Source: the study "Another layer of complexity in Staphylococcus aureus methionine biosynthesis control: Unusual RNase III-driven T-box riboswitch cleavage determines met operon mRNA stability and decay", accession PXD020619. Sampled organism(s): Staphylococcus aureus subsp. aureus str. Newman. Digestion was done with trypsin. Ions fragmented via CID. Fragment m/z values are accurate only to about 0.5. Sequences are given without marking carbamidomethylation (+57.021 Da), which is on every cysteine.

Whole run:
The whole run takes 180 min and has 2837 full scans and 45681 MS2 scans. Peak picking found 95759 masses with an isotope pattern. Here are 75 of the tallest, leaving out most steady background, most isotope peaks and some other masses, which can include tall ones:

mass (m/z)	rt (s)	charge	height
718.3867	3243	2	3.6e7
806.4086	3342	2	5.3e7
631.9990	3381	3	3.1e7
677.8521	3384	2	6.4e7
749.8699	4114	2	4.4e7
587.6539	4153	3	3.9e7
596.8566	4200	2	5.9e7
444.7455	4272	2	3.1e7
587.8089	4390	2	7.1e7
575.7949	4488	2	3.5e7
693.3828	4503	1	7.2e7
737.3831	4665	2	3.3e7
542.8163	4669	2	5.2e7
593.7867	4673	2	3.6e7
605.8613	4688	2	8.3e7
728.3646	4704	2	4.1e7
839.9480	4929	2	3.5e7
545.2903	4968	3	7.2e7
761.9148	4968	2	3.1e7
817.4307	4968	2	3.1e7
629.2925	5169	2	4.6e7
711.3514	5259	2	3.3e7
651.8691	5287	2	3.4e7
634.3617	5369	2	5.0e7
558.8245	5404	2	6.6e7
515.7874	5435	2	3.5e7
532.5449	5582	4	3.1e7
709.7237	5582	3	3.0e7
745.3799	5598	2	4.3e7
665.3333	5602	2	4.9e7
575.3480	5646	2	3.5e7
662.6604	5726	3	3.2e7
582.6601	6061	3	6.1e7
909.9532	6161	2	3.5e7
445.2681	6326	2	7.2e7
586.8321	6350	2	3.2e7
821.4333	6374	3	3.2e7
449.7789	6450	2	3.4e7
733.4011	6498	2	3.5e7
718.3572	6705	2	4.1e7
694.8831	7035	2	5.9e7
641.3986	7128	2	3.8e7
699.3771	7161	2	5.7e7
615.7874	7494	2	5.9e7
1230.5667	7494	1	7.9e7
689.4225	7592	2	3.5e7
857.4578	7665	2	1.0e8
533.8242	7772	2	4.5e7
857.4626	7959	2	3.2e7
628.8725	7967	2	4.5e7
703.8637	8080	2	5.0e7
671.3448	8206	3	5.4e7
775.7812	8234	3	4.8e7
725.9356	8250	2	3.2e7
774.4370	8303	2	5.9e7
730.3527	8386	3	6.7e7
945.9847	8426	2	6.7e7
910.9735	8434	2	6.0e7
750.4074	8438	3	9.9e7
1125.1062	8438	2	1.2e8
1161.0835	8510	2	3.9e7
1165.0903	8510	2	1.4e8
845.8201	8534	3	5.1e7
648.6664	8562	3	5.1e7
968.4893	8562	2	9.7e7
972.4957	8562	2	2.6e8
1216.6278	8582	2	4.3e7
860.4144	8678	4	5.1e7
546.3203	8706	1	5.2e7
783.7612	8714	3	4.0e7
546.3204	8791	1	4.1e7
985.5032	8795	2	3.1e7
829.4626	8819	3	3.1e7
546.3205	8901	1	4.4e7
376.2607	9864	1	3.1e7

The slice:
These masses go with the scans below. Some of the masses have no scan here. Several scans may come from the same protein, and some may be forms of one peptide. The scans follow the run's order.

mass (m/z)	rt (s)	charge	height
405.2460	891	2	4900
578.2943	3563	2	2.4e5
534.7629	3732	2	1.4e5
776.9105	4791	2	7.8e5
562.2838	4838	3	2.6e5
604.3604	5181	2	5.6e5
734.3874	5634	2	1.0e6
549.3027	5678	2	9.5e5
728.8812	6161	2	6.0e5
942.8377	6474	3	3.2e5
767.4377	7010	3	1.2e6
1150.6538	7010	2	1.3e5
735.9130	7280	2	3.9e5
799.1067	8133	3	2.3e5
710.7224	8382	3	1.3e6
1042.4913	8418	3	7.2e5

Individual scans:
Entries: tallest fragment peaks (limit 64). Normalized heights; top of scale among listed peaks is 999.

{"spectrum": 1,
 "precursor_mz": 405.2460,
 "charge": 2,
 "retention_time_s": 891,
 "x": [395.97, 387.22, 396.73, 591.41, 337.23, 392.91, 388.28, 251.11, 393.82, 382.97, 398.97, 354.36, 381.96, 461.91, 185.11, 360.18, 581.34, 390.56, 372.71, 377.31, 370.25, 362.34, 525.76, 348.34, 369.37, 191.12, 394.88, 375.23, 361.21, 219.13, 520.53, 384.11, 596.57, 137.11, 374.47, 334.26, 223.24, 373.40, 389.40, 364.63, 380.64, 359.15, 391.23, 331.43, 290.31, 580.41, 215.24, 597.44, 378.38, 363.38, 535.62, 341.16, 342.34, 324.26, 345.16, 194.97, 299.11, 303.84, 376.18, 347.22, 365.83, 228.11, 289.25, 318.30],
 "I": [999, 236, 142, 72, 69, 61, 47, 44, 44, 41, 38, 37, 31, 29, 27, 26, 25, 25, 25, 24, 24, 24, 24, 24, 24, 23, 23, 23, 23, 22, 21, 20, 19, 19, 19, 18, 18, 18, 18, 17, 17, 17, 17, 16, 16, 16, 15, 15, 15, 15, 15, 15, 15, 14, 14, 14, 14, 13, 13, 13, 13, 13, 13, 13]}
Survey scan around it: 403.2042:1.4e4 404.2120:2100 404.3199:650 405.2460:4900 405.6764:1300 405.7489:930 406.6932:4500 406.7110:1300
Annotation: none made
Peptide candidates: no confident match

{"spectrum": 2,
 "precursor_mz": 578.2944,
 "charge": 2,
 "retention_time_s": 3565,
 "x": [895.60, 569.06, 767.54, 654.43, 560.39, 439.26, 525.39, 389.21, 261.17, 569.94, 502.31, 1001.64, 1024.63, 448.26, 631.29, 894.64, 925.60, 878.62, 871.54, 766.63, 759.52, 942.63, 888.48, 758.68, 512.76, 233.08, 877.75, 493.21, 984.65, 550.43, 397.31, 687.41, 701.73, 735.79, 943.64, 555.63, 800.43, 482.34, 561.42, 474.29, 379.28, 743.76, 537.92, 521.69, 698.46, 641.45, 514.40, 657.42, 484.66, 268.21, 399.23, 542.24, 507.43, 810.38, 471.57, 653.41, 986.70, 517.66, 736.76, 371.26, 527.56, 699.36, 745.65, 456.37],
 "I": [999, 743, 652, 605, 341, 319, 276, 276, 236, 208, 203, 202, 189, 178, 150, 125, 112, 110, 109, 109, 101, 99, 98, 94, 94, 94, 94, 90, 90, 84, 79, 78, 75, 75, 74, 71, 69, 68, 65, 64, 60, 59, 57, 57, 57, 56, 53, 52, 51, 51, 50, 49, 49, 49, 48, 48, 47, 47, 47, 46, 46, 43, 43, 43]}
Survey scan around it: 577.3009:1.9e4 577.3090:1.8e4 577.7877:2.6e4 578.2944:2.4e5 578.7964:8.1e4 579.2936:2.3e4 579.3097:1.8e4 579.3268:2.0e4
Annotation:
- y7, 895.60
- p-H2O(2+), 569.06
- y6, 767.54
- y5, 654.43
- y4, 525.39
- b3, 389.21
- b2, 261.17
- b4, 502.31
- b8, 1001.64
- y8, 1024.63
- y7(2+), 448.26
- b5, 631.29
- y7-NH3, 878.62
- b6, 759.52
- b7, 888.48
- y8(2+), 512.76
- a2, 233.08
- y3, 397.31
- a4, 474.29
- y3-H2O, 379.28
- y2, 268.21
- y4-H2O, 507.43
- b3-H2O, 371.26
Peptide candidates:
- MEQLEQELK(+8.01) - 0.99
Source protein: DNA-directed DNA polymerase (dnaX, A0A0H3K6D2)

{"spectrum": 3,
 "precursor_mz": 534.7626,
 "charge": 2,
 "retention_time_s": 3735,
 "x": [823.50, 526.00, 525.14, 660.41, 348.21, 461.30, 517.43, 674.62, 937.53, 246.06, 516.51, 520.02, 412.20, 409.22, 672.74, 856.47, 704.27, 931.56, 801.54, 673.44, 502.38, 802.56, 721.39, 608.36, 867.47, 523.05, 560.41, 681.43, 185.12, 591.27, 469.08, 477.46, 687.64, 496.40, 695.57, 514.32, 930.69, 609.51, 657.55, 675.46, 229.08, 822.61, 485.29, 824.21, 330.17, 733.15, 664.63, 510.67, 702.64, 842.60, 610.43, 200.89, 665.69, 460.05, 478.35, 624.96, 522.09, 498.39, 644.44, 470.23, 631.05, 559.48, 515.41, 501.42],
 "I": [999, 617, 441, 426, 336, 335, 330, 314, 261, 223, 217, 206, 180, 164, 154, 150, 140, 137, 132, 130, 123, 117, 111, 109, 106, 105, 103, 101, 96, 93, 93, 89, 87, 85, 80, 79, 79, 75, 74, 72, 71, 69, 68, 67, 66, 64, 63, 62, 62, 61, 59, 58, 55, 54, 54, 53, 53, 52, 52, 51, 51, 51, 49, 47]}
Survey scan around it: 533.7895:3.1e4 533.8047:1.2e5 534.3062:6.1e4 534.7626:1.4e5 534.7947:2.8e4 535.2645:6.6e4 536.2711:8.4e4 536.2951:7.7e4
Annotation:
- y6, 823.50
- p-H2O(2+), 526.00
- y5, 660.41
- y2, 348.21
- y3, 461.30
- y7, 937.53
- b2, 246.06
- y6(2+), 412.20
- b3, 409.22
- a7, 856.47
- b6-NH3, 704.27
- b6, 721.39
- b5, 608.36
- b7-NH3, 867.47
- y1, 185.12
- b5-NH3, 591.27
- y4-H2O, 514.32
- b2-NH3, 229.08
- y2-H2O, 330.17
Peptide candidates:
- MNYQALYR(+10.01) - 0.99
Source protein: DNA-directed DNA polymerase (dnaX, A0A0H3K6D2)

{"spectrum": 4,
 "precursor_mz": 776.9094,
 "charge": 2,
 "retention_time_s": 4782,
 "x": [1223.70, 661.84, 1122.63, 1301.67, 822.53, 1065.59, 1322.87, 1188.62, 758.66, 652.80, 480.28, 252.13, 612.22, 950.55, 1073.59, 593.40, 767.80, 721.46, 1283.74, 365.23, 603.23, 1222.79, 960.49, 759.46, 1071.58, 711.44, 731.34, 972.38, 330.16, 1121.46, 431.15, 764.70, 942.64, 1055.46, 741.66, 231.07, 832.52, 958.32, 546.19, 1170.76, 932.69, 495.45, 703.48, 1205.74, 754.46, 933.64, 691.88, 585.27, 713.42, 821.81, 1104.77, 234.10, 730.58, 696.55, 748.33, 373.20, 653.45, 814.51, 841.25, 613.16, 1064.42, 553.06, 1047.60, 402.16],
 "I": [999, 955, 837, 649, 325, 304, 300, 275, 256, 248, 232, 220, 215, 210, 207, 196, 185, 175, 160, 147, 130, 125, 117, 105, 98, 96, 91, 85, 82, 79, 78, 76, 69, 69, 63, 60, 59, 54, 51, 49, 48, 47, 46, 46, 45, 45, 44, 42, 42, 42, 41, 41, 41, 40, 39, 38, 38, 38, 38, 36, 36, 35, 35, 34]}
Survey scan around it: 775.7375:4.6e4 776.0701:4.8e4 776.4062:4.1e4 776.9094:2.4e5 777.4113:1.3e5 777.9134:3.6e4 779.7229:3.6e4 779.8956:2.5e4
Annotation:
- y11, 1223.70
- y12(2+), 661.84
- y10, 1122.63
- b12, 1301.67
- y7, 822.53
- y9, 1065.59
- y12, 1322.87
- b11, 1188.62
- y4, 480.28
- y2, 252.13
- y11(2+), 612.22
- y8, 950.55
- b10, 1073.59
- y5, 593.40
- p-H2O(2+), 767.80
- y6, 721.46
- b12-H2O, 1283.74
- y3, 365.23
- b6, 603.23
- b9, 960.49
- y13(2+), 711.44
- b7, 731.34
- b3, 330.16
- b4, 431.15
- b10-H2O, 1055.46
- b2, 231.07
- b8, 832.52
- y8-H2O, 932.69
- y6-H2O, 703.48
- y11-H2O, 1205.74
- b6-H2O, 585.27
- b7-H2O, 713.42
- y2-H2O, 234.10
- b8-H2O, 814.51
- y9-H2O, 1047.60
Peptide candidates:
- MVVTGDQTQIDLPK(+8.01) - 0.99
Source protein: PhoH-like protein (phoH, A0A0H3KCZ9)

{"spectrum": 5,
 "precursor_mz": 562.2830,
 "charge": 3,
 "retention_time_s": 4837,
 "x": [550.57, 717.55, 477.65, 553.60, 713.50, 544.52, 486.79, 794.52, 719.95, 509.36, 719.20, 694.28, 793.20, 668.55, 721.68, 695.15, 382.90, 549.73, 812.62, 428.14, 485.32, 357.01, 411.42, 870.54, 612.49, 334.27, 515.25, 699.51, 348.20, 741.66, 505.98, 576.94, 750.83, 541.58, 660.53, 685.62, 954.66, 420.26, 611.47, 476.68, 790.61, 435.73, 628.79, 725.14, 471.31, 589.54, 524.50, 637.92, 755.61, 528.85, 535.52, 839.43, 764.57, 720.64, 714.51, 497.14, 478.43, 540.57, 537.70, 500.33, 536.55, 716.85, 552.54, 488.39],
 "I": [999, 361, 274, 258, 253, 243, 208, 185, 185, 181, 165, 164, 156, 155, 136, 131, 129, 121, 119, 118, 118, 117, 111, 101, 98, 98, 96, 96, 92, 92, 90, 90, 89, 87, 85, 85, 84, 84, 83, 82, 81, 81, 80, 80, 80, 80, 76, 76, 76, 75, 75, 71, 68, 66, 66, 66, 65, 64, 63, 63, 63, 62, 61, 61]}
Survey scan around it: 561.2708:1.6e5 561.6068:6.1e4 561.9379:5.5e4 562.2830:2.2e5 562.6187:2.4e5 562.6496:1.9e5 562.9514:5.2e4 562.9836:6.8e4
Annotation:
- b6, 713.50
- y9(2+), 486.79
- b9(2+), 509.36
- y6, 668.55
- y8, 812.62
- y3, 411.42
- b4, 515.25
- y5, 611.47
- y13(2+), 725.14
- y4, 524.50
- b12(2+), 637.92
- y7, 755.61
- b6 13C, 714.51
- b9-H2O(2+), 500.33
Peptide candidates:
- HVYDPTCGSGSLLLR(+10.01) - 0.99
Source protein: site-specific DNA-methyltransferase (adenine-specific) (hsdM, A0A0H3K971)

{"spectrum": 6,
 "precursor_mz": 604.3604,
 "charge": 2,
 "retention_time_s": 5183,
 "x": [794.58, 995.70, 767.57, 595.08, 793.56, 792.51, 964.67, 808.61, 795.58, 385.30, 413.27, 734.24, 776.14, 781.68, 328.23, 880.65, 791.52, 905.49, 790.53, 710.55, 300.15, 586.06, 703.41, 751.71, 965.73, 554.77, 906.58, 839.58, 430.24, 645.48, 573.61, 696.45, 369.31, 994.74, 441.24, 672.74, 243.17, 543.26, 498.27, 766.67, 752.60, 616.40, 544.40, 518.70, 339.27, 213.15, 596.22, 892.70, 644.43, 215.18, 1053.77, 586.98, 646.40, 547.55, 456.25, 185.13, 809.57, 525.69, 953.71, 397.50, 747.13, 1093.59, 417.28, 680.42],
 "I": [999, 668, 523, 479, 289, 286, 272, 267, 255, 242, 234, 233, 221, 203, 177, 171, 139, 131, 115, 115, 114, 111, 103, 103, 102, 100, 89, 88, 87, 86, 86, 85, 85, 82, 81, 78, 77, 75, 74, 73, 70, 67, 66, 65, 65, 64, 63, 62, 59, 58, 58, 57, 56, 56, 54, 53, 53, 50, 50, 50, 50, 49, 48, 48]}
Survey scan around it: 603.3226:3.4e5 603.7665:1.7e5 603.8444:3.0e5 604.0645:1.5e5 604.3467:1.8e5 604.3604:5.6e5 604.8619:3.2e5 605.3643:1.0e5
Annotation:
- y9, 995.70
- y7, 767.57
- p-H2O(2+), 595.08
- b3, 328.23
- y8, 880.65
- y6, 710.55
- a3, 300.15
- b8, 839.58
- y3, 369.31
- b4 or y8(2+), 441.24
- b2, 213.15
- b10, 1053.77
Peptide candidates:
- VIDLGNNITIK(+8.01) - 0.99
Source protein: PhoH-like protein (phoH, A0A0H3KCZ9)

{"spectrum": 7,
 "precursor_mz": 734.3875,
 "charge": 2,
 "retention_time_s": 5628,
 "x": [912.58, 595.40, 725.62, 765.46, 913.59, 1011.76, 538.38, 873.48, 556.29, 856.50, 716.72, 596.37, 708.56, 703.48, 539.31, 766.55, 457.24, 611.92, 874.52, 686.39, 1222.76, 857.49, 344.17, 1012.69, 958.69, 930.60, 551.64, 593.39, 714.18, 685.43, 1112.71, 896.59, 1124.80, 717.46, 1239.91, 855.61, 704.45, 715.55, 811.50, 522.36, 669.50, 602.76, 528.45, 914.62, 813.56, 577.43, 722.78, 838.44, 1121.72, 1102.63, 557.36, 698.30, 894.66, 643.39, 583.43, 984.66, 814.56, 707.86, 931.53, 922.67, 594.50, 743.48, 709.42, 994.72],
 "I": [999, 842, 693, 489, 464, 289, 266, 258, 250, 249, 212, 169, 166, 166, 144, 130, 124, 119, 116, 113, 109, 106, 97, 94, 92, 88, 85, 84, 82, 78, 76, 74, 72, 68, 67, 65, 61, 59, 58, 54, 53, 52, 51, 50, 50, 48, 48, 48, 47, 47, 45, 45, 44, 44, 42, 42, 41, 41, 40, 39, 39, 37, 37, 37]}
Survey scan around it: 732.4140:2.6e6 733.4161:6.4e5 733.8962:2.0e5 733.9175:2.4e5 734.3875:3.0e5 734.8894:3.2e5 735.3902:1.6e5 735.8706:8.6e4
Annotation:
- y10, 912.58
- y7, 595.40
- p-H2O(2+), 725.62
- y9, 765.46
- y10 13C, 913.59
- y11, 1011.76
- y6, 538.38
- b8, 873.48
- b5, 556.29
- b8-NH3, 856.50
- y7 13C, 596.37
- y8, 708.56
- b6, 703.48
- y9 13C, 766.55
- b4, 457.24
- b8 13C, 874.52
- b6-NH3, 686.39
- y13-NH3, 1222.76
- b8-NH3 13C, 857.49
- b3, 344.17
- y11 13C, 1012.69
- b9, 930.60
- b6-H2O, 685.43
- y12, 1124.80
- b8-H2O, 855.61
- b6 13C, 704.45
- a5, 528.45
- y7-H2O, 577.43
- b5 13C, 557.36
- b9 13C, 931.53
- b7-NH3, 743.48
- y8 13C, 709.42
Peptide candidates:
- NNDLVFGIGPAGTGK(+8.01) - 0.99
Source protein: PhoH-like protein (phoH, A0A0H3KCZ9)

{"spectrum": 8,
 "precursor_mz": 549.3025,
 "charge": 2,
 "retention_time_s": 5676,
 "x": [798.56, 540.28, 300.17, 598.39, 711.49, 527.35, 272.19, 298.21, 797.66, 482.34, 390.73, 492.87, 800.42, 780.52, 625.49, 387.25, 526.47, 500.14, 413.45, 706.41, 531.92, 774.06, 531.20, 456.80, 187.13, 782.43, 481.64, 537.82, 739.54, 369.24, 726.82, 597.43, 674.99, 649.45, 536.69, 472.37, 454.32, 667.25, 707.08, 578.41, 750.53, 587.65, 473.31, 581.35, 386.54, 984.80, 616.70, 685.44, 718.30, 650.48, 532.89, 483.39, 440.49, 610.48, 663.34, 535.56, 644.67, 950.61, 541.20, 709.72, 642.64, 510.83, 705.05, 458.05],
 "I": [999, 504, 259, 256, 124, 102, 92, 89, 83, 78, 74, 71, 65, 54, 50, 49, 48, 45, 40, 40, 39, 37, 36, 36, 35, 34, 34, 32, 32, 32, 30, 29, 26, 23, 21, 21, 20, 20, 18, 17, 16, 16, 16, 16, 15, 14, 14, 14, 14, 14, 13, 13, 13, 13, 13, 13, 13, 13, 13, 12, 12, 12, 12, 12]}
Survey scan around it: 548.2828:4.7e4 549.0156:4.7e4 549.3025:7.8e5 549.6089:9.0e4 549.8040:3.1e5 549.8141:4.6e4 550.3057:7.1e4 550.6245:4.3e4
Annotation:
- y7, 798.56
- p-H2O(2+), 540.28
- b2, 300.17
- y5, 598.39
- y6, 711.49
- y4, 527.35
- a2, 272.19
- y2, 298.21
- b4-H2O, 482.34
- y8(2+), 492.87
- b7, 800.42
- y7-H2O, 780.52
- b3, 387.25
- b7-H2O, 782.43
- b3-H2O, 369.24
- a4, 472.37
- b4-H2O 13C, 483.39
Peptide candidates:
- LWSIANDLR(+10.01) - 0.99
Source protein: site-specific DNA-methyltransferase (adenine-specific) (hsdM, A0A0H3K971)

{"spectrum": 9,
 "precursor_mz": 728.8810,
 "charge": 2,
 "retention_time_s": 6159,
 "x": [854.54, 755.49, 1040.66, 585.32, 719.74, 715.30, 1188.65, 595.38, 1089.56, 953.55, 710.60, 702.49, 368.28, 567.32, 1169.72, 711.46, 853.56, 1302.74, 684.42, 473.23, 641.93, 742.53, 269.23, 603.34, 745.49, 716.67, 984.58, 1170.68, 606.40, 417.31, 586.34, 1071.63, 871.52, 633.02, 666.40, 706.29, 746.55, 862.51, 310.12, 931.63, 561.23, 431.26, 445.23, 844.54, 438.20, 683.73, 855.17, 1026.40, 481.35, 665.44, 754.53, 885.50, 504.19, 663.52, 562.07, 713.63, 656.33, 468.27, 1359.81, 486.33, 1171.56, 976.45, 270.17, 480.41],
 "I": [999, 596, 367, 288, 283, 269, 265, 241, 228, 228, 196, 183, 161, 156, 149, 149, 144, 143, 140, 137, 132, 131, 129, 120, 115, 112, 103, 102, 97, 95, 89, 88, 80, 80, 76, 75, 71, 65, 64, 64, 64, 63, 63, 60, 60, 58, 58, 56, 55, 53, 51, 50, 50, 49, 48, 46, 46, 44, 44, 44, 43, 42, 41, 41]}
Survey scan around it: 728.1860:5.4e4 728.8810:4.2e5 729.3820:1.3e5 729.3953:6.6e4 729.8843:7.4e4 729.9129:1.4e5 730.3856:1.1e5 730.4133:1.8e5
Annotation:
- y7, 854.54
- y6, 755.49
- y9, 1040.66
- b6-H2O or y10(2+), 585.32
- p-H2O(2+), 719.74
- b11, 1188.65
- y5, 595.38
- b10, 1089.56
- y8, 953.55
- b7, 702.49
- y3, 368.28
- y10, 1169.72
- b12, 1302.74
- b7-H2O, 684.42
- y11(2+), 641.93
- y2, 269.23
- b6, 603.34
- b4, 417.31
- b10-H2O, 1071.63
- b8, 862.51
- b8-H2O, 844.54
- y4, 481.35
- b5, 504.19
- b5-H2O, 486.33
- b9, 976.45
Peptide candidates:
- SSIESVVCNIVNK(+8.01) - 0.99
Source protein: DNA-directed DNA polymerase (dnaX, A0A0H3K6D2)

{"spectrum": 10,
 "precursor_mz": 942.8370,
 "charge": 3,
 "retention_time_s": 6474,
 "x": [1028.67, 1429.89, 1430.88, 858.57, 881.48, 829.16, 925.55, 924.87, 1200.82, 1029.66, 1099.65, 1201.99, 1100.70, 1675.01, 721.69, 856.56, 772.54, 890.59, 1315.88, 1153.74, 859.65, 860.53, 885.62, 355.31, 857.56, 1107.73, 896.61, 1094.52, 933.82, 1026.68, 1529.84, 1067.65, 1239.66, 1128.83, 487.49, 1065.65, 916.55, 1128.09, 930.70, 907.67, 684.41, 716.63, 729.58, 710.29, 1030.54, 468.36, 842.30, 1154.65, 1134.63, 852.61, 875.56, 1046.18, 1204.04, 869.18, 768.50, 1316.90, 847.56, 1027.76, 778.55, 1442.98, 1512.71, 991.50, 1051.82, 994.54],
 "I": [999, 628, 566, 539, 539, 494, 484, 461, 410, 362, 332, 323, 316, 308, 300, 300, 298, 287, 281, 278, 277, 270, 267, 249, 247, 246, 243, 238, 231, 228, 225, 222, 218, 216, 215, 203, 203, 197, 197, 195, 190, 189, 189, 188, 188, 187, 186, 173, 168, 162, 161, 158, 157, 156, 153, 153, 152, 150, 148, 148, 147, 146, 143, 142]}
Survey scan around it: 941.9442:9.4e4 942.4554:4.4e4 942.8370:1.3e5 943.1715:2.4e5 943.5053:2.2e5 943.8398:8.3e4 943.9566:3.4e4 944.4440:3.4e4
Annotation:
- b21-H2O(2+), 1028.67
- b18(2+), 881.48
- b17-H2O(2+), 829.16
- y17(2+), 924.87
- b24(2+), 1200.82
- b17, 1675.01
- b11, 1107.73
- y11, 1239.66
- y9, 1065.65
- b9, 907.67
- y10-H2O, 1134.63
Peptide candidates:
- GQPQVIANVAEPAQIASSPNTDVLLQR(+10.01) - 0.60
- LTMKYPNCVLLGEGAKGSTLSIAFAGK - 0.05
Source protein: DNA-directed DNA polymerase (dnaX, A0A0H3K6D2), if the peptide is right

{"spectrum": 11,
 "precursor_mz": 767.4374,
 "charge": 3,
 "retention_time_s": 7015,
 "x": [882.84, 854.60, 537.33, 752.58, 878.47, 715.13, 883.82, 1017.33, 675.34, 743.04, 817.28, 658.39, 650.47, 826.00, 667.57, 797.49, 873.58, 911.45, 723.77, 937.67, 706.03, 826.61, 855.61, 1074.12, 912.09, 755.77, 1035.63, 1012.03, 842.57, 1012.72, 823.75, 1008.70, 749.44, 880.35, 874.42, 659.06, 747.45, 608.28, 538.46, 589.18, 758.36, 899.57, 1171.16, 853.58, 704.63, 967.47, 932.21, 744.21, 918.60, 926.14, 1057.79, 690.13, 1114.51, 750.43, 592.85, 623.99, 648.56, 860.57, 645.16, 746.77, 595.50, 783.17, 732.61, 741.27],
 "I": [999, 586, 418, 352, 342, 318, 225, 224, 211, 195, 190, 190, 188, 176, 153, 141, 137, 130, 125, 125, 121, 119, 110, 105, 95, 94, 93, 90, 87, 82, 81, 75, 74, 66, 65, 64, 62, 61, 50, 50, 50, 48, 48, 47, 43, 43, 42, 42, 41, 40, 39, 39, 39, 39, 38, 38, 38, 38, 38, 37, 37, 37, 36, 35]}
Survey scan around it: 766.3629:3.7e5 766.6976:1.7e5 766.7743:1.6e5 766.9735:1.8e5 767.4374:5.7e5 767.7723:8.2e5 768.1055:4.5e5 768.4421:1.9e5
Annotation:
- b17(2+), 882.84
- y8 or y17(2+), 854.60
- y5, 537.33
- b15(2+), 752.58
- b14-H2O(2+), 715.13
- b20(2+), 1017.33
- b13-H2O(2+), 658.39
- y6, 650.47
- b16(2+), 826.00
- b13(2+), 667.57
- y7, 797.49
- b17-H2O(2+), 873.58
- y18(2+), 937.67
- y20-H2O(2+), 1035.63
- b8-H2O, 842.57
- y5 13C, 538.46
- y9, 967.47
- b12(2+), 623.99
- b8, 860.57
Peptide candidates:
- IVLTR(+10.01)PAVEAGESLGFLPGDLK(+8.01) - 0.90
Source protein: PhoH-like protein (phoH, A0A0H3KCZ9)

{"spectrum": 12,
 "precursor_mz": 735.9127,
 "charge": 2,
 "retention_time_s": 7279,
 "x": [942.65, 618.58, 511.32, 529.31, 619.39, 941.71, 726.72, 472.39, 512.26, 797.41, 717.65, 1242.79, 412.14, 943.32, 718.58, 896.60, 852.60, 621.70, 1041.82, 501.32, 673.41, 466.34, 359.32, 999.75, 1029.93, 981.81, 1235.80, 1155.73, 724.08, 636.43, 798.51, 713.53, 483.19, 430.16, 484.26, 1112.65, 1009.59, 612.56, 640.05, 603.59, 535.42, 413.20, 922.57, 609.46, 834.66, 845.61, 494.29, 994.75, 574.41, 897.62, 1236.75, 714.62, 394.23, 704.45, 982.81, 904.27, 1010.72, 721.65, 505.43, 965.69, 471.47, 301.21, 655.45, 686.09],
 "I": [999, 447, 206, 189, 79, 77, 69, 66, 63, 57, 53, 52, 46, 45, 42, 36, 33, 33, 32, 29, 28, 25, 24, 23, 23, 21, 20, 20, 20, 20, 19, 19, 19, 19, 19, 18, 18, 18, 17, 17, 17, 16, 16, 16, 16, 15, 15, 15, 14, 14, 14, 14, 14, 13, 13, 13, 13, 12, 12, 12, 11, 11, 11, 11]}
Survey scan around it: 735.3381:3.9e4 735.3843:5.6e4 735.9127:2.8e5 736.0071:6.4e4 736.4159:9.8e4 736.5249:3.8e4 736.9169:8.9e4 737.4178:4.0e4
Annotation:
- y8, 942.65
- b5-H2O, 511.32
- b5, 529.31
- y4, 472.39
- y11, 1242.79
- b4-H2O, 412.14
- b8, 852.60
- y9, 1041.82
- a5, 501.32
- y3, 359.32
- b9, 999.75
Peptide candidates:
- EVSNVPILFLSSR(+10.01) - 0.99
Source protein: Response regulator protein GraR (graR, A6QEW8)

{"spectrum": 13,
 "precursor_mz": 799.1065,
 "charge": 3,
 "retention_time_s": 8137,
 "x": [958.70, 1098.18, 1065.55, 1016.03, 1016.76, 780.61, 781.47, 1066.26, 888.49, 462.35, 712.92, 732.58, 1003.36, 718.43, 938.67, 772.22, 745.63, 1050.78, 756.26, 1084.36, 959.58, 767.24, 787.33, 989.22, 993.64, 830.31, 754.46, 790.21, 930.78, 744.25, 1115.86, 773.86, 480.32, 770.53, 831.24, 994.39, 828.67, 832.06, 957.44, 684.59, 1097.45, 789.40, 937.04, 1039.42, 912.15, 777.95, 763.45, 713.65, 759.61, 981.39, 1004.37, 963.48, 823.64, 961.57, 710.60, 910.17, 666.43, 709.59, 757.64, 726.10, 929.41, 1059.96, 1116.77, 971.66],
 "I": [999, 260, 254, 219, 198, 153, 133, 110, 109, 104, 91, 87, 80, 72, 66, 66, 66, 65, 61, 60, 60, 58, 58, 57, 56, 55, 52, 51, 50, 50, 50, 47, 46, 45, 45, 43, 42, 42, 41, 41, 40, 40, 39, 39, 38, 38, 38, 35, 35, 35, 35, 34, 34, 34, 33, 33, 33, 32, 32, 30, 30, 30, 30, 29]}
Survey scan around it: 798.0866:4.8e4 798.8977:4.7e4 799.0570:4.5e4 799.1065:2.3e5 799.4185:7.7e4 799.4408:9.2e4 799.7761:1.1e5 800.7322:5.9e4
Annotation:
- y16(2+), 958.70
- y18(2+), 1065.55
- y17(2+), 1016.03
- y8, 888.49
- b4-H2O, 462.35
- y6, 718.43
- b4, 480.32
Peptide candidates:
- EK(+8.01)VDPYLR(+10.01)PLYDGLYTVLGR(+10.01) - 0.99
Source protein: PhoH-like protein (phoH, A0A0H3KCZ9)

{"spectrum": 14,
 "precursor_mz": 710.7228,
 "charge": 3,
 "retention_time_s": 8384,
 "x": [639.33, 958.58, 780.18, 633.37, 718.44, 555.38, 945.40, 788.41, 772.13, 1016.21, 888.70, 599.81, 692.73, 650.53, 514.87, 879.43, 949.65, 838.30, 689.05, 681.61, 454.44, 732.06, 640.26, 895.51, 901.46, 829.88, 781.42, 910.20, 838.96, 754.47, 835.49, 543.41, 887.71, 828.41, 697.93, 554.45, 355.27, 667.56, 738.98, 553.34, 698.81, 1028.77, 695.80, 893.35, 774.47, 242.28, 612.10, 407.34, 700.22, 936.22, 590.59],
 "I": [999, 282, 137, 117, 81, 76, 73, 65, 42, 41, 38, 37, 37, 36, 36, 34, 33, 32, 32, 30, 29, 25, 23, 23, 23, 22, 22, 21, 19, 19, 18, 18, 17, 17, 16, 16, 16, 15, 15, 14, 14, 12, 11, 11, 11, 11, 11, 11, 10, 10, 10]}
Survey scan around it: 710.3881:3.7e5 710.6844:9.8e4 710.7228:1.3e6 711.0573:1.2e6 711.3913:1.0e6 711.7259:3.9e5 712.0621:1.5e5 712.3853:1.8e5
Compared with scan 13, the neutral mass is about 265.15 Da lighter. The peaks in common include scan 13's y6, y16(2+) and y17(2+).
Annotation:
- y16(3+), 639.33
- y16(2+), 958.58
- y6, 718.44
- y5, 555.38
- b16(2+), 945.40
- b13(2+), 788.41
- y13(2+), 772.13
- y17(2+), 1016.21
- b11(2+), 650.53
- y16-H2O(2+), 949.65
- y12(2+), 689.05
- y4, 454.44
- y15(2+), 910.20
Peptide candidates:
- VDPYLR(+10.01)PLYDGLYTVLGR(+10.01) - 0.99
Source protein: PhoH-like protein (phoH, A0A0H3KCZ9)

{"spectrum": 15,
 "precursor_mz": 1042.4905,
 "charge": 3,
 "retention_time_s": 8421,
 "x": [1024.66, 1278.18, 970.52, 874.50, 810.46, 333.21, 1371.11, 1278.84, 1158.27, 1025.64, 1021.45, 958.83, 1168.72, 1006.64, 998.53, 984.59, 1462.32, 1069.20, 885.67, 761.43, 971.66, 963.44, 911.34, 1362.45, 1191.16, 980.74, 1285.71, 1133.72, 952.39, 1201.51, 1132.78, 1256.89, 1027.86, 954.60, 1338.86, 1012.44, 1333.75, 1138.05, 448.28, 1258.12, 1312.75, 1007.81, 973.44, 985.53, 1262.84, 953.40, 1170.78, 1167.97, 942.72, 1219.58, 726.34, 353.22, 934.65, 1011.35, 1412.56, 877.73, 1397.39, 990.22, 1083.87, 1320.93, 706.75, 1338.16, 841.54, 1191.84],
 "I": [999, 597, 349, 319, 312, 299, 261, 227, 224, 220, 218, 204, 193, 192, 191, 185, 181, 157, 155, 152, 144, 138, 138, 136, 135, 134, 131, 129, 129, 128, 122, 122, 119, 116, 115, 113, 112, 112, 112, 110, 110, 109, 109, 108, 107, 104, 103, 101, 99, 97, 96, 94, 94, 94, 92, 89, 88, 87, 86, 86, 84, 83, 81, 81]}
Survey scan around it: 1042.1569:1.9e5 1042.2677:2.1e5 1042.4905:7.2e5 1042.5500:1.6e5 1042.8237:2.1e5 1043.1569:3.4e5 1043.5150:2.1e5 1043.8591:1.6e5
Annotation:
- y23-H2O(2+), 1278.18
- y9, 1021.45
- b27-H2O(2+), 1462.32
- b24(2+), 1333.75
- b4-H2O, 448.28
- b22(2+), 1219.58
- y13(2+), 726.34
- b13, 1412.56
- b13(2+), 706.75
Peptide candidates:
- K(+8.01)VETSTLGEESENDFIGLFSDMDLSSTR(+10.01) - 0.90
Source protein: site-specific DNA-methyltransferase (adenine-specific) (hsdM, A0A0H3K971)

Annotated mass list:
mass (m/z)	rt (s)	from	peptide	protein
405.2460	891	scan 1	unlabelled	-
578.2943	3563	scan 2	MEQLEQELK(+8.01)	dnaX
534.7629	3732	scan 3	MNYQALYR(+10.01)	dnaX
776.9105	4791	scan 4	MVVTGDQTQIDLPK(+8.01)	phoH
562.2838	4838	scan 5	HVYDPTCGSGSLLLR(+10.01)	hsdM
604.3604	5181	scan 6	VIDLGNNITIK(+8.01)	phoH
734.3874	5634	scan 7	NNDLVFGIGPAGTGK(+8.01)	phoH
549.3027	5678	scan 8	LWSIANDLR(+10.01)	hsdM
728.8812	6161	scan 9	SSIESVVCNIVNK(+8.01)	dnaX
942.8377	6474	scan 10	GQPQVIANVAEPAQIASSPNTDVLLQR(+10.01) (uncertain)	dnaX, if the peptide is right
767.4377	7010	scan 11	IVLTR(+10.01)PAVEAGESLGFLPGDLK(+8.01)	phoH
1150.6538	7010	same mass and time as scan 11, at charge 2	IVLTR(+10.01)PAVEAGESLGFLPGDLK(+8.01)	phoH
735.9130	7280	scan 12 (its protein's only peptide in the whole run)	EVSNVPILFLSSR(+10.01)	graR (rests on one peptide)
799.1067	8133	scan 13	EK(+8.01)VDPYLR(+10.01)PLYDGLYTVLGR(+10.01)	phoH
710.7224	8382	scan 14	VDPYLR(+10.01)PLYDGLYTVLGR(+10.01)	phoH
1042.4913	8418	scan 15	K(+8.01)VETSTLGEESENDFIGLFSDMDLSSTR(+10.01)	hsdM

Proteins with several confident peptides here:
- Scans 2, 3 and 9: 3 peptides of DNA-directed DNA polymerase (dnaX, A0A0H3K6D2). These scans cover residues 1-8, 379-387 and 494-506 of its 565 residues. Scan 10 may belong here too.
- Scans 4, 6, 7, 11, 13 and 14: 6 peptides of PhoH-like protein (phoH, A0A0H3KCZ9). These scans cover residues 65-75, 125-139, 159-200 and 256-269 of its 315 residues.
- Scans 5, 8 and 15: 3 peptides of site-specific DNA-methyltransferase (adenine-specific) (hsdM, A0A0H3K971). These scans cover residues 79-87, 181-208 and 287-301 of its 579 residues.